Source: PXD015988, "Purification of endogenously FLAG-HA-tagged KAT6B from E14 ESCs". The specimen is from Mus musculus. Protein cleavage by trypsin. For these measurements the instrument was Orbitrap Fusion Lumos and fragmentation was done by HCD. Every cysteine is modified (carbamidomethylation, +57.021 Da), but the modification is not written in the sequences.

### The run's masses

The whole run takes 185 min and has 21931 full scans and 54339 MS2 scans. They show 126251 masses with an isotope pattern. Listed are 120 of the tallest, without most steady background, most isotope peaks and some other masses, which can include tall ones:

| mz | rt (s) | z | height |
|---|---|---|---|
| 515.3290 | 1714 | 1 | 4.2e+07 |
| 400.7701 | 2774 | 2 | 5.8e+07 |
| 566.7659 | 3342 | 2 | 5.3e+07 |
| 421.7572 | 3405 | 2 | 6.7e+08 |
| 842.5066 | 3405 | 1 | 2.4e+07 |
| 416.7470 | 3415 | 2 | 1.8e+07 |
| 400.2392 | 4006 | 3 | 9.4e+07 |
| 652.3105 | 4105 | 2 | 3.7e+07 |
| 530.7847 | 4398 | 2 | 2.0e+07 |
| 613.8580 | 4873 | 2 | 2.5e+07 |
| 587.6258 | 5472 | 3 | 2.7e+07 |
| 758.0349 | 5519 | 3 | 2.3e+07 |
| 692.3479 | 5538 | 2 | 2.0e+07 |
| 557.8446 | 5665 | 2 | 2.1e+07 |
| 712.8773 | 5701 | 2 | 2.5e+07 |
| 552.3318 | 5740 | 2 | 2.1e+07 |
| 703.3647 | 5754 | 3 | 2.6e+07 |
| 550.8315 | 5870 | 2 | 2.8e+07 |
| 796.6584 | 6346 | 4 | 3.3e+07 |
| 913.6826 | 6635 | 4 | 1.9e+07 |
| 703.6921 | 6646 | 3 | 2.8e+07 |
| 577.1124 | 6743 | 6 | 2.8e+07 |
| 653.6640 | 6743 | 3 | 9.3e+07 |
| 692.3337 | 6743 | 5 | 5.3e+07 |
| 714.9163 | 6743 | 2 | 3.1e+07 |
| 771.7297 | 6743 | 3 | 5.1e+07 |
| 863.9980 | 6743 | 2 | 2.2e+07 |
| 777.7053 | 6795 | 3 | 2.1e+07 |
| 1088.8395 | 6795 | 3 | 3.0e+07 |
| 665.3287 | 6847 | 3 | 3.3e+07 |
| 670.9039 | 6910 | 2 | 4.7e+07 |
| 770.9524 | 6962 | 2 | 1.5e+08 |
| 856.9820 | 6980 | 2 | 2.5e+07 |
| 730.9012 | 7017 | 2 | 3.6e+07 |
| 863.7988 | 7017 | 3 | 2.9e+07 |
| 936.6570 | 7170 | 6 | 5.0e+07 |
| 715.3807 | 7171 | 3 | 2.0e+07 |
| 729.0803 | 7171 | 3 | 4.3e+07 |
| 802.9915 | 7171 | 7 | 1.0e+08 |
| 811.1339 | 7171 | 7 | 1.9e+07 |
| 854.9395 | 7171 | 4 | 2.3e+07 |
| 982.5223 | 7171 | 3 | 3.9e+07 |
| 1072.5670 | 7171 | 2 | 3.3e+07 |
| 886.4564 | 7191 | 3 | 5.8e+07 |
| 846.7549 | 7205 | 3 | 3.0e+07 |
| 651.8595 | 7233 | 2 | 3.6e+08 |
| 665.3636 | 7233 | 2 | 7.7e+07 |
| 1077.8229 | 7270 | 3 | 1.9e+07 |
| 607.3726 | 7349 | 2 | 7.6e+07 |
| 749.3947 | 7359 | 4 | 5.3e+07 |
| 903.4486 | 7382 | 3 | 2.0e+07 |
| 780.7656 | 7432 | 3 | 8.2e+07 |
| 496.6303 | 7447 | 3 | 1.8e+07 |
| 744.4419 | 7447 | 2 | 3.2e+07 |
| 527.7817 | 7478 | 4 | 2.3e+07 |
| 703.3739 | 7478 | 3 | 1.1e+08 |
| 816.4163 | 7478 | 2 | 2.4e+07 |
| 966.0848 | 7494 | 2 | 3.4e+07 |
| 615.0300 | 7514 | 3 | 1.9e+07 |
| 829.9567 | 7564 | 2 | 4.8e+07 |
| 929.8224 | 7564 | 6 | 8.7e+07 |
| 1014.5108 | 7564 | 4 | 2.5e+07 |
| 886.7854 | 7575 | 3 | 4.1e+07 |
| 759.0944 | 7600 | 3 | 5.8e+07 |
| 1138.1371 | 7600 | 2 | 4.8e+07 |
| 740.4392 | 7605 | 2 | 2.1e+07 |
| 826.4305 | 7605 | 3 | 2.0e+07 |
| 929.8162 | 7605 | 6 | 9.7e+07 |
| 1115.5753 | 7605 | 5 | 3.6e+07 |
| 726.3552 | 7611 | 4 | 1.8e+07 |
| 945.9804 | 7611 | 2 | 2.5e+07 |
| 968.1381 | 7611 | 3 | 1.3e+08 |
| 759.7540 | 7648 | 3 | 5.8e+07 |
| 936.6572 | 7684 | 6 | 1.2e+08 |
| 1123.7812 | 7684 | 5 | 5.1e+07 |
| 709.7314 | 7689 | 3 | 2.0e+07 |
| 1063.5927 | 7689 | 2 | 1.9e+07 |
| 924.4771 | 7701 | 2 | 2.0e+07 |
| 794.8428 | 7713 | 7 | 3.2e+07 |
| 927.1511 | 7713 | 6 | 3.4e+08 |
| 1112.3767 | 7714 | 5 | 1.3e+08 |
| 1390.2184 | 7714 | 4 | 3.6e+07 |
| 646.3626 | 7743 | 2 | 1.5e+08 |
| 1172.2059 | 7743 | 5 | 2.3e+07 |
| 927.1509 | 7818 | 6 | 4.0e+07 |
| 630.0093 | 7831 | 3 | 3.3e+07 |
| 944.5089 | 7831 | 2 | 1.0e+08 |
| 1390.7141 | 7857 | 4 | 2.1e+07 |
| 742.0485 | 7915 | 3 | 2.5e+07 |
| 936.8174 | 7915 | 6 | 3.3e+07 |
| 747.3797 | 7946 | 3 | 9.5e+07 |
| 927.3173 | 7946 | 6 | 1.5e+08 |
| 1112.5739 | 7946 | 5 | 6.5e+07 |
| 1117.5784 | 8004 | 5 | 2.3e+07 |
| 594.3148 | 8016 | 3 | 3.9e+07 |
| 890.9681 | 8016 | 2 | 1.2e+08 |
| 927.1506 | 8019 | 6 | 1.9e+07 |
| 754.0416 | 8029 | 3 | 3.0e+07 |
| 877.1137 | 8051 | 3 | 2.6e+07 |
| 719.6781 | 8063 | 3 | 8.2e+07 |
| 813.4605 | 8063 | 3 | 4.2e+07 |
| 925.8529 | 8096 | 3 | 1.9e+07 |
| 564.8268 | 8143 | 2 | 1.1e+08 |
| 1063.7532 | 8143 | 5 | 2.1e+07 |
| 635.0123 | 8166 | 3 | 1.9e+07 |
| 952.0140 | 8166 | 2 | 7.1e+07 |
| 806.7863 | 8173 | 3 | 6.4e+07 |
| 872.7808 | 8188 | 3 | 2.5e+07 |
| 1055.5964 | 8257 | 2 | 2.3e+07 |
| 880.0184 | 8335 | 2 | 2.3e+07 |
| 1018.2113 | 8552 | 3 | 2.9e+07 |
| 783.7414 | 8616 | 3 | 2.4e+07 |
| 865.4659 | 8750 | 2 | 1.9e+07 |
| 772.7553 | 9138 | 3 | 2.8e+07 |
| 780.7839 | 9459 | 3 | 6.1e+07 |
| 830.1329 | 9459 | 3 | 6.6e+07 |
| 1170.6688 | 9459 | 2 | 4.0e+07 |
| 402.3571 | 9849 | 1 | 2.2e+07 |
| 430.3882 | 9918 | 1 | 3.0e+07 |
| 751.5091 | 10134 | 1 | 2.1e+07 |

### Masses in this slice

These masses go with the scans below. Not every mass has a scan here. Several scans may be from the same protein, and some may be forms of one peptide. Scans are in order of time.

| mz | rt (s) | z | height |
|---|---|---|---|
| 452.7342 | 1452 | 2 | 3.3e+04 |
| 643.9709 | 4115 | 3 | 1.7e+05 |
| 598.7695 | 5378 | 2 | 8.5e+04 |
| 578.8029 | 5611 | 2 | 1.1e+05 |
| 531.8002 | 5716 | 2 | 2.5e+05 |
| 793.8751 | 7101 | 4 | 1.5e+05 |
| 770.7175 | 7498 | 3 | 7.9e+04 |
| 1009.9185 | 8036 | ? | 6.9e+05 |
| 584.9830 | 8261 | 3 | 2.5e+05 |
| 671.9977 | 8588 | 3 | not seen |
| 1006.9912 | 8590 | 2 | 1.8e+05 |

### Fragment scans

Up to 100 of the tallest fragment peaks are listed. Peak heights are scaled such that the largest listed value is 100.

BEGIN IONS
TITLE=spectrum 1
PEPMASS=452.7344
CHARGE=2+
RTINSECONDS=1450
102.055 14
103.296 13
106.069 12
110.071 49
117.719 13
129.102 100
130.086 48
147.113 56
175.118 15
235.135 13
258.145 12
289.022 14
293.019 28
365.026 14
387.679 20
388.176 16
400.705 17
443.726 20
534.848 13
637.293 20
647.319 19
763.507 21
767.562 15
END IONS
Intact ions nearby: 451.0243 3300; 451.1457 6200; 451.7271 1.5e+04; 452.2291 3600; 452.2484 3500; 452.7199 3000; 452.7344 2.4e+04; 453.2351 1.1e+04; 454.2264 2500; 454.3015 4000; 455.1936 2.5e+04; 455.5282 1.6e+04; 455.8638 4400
Rank 1: KEIEEEK, 0.40; KELEEEK, 0.40; another sequence or form, 0.20
I/L variants: identical fragment masses.
Identified fragments for the first candidate: 102.06 -> Imm-E, 129.10 -> y1-H2O+, 130.09 -> y1-NH3+, 147.11 -> y1+, 258.15 -> b2+, 388.18 -> y3-NH3+, 443.73 -> prec-H2O++, 647.32 -> y5+

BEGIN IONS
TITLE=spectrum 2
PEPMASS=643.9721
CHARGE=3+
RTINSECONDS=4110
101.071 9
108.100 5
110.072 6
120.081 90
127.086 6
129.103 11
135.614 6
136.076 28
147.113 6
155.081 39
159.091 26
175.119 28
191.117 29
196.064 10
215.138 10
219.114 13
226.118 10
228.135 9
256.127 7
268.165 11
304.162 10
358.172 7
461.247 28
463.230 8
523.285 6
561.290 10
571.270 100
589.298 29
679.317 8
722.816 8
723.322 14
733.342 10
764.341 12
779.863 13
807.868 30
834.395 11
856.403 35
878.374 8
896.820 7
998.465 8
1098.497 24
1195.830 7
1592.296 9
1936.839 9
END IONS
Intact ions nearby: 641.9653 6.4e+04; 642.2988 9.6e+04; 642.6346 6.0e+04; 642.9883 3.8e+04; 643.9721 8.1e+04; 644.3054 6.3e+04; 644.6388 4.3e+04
Rank 1: FAPGLSCVTYTGDKEER, 0.99
Identified fragments: 120.08 -> Imm-F, 127.09 -> int. PG-CO, 136.08 -> Imm-Y, 155.08 -> int. PG, 175.12 -> y1+, 191.12 -> a2+, 219.11 -> b2+, 226.12 -> int. APG, 268.17 -> int. PGL, 304.16 -> y2+, 358.17 -> y6-H2O++, 561.29 -> y4+, 571.27 -> y15+++, 679.32 -> y11++, 722.82 -> y12++, 723.32 -> y12++ iso1, 733.34 -> b7+, 807.87 -> y14++, 834.40 -> y7+, 856.40 -> y15++, 1098.50 -> y9+

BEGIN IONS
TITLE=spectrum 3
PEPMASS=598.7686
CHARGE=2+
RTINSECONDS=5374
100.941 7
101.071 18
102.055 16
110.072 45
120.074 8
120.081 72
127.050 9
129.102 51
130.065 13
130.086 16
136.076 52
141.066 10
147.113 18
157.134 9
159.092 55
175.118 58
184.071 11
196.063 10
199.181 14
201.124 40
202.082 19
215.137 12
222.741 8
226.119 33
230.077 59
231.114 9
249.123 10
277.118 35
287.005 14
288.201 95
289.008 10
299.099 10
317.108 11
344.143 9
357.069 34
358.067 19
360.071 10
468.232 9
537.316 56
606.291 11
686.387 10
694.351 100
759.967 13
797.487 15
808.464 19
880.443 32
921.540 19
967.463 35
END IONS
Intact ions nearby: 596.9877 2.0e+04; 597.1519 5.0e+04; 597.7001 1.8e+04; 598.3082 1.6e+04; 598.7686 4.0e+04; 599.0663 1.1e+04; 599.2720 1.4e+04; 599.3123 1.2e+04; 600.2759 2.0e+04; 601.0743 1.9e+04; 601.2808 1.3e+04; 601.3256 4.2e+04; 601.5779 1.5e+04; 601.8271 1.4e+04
Rank 1: NDSWGSFDLR, 0.99
Identified fragments: 120.08 -> Imm-F, 159.09 -> Imm-W, 175.12 -> y1+, 202.08 -> a2+, 230.08 -> b2+, 288.20 -> y2+, 299.10 -> b3-H2O+, 317.11 -> b3+, 694.35 -> y6+, 880.44 -> y7+, 967.46 -> y8+

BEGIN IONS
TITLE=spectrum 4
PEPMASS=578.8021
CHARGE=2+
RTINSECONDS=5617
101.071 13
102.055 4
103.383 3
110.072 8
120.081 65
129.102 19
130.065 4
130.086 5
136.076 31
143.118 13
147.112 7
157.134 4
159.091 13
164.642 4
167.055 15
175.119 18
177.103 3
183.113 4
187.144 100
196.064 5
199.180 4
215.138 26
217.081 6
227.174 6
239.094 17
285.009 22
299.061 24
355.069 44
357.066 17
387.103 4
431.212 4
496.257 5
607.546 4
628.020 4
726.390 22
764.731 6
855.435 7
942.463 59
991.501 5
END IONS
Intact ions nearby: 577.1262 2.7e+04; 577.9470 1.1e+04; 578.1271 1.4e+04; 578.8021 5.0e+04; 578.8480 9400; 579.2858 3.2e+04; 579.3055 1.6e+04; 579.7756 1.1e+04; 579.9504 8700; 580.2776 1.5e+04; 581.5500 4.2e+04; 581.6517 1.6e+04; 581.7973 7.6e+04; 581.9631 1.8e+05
Rank 1: TLSEFSAVFR, 0.90
Identified fragments: 102.06 -> Imm-E, 120.08 -> Imm-F, 175.12 -> y1+, 187.14 -> a2+, 215.14 -> b2+, 217.08 -> int. SE, 431.21 -> b4+, 726.39 -> y6+, 855.44 -> y7+, 942.46 -> y8+

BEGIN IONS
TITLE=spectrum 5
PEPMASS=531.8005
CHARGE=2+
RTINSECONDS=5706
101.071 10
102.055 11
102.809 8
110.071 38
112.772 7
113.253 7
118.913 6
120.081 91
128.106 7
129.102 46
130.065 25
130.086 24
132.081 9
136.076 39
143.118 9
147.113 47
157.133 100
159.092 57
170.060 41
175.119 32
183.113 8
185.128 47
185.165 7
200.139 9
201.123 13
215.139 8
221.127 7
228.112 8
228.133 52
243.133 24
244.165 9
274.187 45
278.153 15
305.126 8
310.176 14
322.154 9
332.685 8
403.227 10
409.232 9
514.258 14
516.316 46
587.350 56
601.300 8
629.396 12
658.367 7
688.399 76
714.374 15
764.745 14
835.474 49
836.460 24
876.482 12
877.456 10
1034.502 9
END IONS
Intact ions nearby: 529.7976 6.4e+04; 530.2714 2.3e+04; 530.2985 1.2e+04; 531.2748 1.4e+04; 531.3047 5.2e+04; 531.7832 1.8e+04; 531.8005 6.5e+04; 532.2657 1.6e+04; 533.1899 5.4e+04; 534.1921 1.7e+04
Rank 1: GGLFTALEVR, 0.99
Identified fragments: 102.06 -> Imm-E, 120.08 -> Imm-F, 175.12 -> y1+, 200.14 -> a3+, 228.13 -> b3+, 274.19 -> y2+, 403.23 -> y3+, 409.23 -> y7-H2O++, 516.32 -> y4+, 587.35 -> y5+, 688.40 -> y6+, 835.47 -> y7+

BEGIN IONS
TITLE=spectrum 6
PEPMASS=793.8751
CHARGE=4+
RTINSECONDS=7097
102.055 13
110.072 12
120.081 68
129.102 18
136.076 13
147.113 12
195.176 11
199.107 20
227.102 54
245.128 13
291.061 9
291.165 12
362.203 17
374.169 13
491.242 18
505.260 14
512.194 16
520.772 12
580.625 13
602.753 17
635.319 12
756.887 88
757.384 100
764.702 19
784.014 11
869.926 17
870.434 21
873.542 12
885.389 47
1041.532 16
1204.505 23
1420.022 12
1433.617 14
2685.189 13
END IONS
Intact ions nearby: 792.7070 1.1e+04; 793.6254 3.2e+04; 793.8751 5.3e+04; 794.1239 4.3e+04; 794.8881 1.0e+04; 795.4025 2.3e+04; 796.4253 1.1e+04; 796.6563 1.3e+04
Rank 1: CVDHPYLFDGVEPEPFEVGEHLIEASGK via the M+2 peak, 0.90
Identified fragments: 102.06 -> Imm-E, 110.07 -> Imm-H, 120.08 -> Imm-F, 129.10 -> y1-H2O+, 136.08 -> Imm-Y, 147.11 -> y1+, 199.11 -> int. EP-CO, 227.10 -> int. EP, 245.13 -> int. PF, 291.17 -> y3+, 362.20 -> y4+, 374.17 -> int. EPF, 491.24 -> y5+, 512.19 -> b4+, 520.77 -> y10++, 602.75 -> b10++, 756.89 -> y14++, 757.38 -> y14++ iso1, 869.93 -> y16++, 870.43 -> y16++ iso1, 885.39 -> b7+, 1204.51 -> b10+

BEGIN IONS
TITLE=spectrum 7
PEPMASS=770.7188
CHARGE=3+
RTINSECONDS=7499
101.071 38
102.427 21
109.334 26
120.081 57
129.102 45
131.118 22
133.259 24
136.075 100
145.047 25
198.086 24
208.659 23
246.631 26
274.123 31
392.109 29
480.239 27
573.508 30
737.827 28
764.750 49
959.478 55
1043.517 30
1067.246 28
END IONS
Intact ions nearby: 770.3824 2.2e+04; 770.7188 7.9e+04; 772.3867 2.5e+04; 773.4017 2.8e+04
Rank 1: M(+15.99)EDLSLGDVLLFPIDDKESR via the M+2 peak, 0.50; another sequence or form, 0.50
Identified fragments: 120.08 -> Imm-F, 392.11 -> b3+, 480.24 -> y8++, 959.48 -> y8+

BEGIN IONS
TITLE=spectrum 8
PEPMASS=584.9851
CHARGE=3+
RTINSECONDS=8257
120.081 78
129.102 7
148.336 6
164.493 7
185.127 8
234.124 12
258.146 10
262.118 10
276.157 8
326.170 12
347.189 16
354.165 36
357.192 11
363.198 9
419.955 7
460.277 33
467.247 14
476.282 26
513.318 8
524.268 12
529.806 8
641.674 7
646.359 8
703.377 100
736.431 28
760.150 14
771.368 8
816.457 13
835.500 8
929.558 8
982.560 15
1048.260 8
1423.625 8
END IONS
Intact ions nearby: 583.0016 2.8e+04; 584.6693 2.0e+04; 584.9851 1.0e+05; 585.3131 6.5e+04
Rank 1: NFGNQPIFVFLLSTR, 0.90
Identified fragments: 120.08 -> Imm-F, 234.12 -> a2+, 262.12 -> b2+, 363.20 -> y3+, 476.28 -> y4+, 736.43 -> y6+, 771.37 -> b7+, 835.50 -> y7+, 982.56 -> y8+

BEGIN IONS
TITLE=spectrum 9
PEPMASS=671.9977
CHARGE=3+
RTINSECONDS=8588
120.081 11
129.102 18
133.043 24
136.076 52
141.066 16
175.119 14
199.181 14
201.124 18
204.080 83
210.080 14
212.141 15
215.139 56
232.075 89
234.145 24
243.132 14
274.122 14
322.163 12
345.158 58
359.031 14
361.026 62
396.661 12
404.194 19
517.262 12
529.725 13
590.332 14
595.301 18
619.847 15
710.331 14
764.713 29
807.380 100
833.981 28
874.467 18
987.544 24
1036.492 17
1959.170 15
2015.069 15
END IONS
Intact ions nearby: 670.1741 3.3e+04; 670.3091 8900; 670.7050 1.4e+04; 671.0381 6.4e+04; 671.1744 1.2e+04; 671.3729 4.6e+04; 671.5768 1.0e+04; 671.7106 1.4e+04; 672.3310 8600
Rank 1: ELYSLLCVVEPDLFCR via the M+1 peak, 0.90
Identified fragments: 120.08 -> Imm-F, 133.04 -> Imm-C(cam), 136.08 -> Imm-Y, 175.12 -> y1+, 215.14 -> a2+, 243.13 -> b2+, 404.19 -> y6++, 595.30 -> y4+, 710.33 -> y5+, 807.38 -> y6+

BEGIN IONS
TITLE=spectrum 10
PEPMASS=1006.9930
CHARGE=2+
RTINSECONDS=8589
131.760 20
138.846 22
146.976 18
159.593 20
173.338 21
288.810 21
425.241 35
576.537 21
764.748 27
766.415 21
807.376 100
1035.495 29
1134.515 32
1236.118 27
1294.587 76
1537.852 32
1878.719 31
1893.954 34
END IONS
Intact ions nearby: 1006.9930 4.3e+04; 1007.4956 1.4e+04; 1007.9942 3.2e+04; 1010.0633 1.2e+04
Rank 1: ELYSLLCVVEPDLFCR, 0.60; another sequence or form, 0.40
Identified fragments: 425.24 -> int. VVEP, 807.38 -> y6+, 1035.50 -> y8+, 1294.59 -> y10+

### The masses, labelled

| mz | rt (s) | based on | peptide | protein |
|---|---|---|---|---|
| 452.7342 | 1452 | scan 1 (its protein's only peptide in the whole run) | KEIEEEK (only a guess) | Arid4a (or a close relative), if the peptide is right (rests on one peptide) |
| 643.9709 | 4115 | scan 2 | FAPGLSCVTYTGDKEER | Chd1l |
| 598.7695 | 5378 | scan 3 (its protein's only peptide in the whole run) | NDSWGSFDLR | Nufip2 (rests on one peptide) |
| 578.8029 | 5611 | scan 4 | TLSEFSAVFR | Chd1l |
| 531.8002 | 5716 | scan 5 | GGLFTALEVR | Chd1l |
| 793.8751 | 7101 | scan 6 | CVDHPYLFDGVEPEPFEVGEHLIEASGK via the M+2 peak | Chd1l |
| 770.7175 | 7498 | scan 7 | M(+15.99)EDLSLGDVLLFPIDDKESR via the M+2 peak (uncertain) | Chd1l, if the peptide is right |
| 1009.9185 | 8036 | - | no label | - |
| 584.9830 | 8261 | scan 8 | NFGNQPIFVFLLSTR | Chd1l |
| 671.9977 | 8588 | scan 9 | ELYSLLCVVEPDLFCR via the M+1 peak | Chd1l |
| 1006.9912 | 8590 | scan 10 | ELYSLLCVVEPDLFCR (uncertain) | Chd1l, if the peptide is right |

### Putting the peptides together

- Scans 2, 4, 5, 6, 8 and 9: 6 peptides of Chromodomain-helicase-DNA-binding protein 1-like (Chd1l, Q9CXF7). These scans cover residues 111-127, 183-192, 206-221, 315-342, 402-416 and 754-763 of its 900 residues. Scans 7 and 10 may belong here too.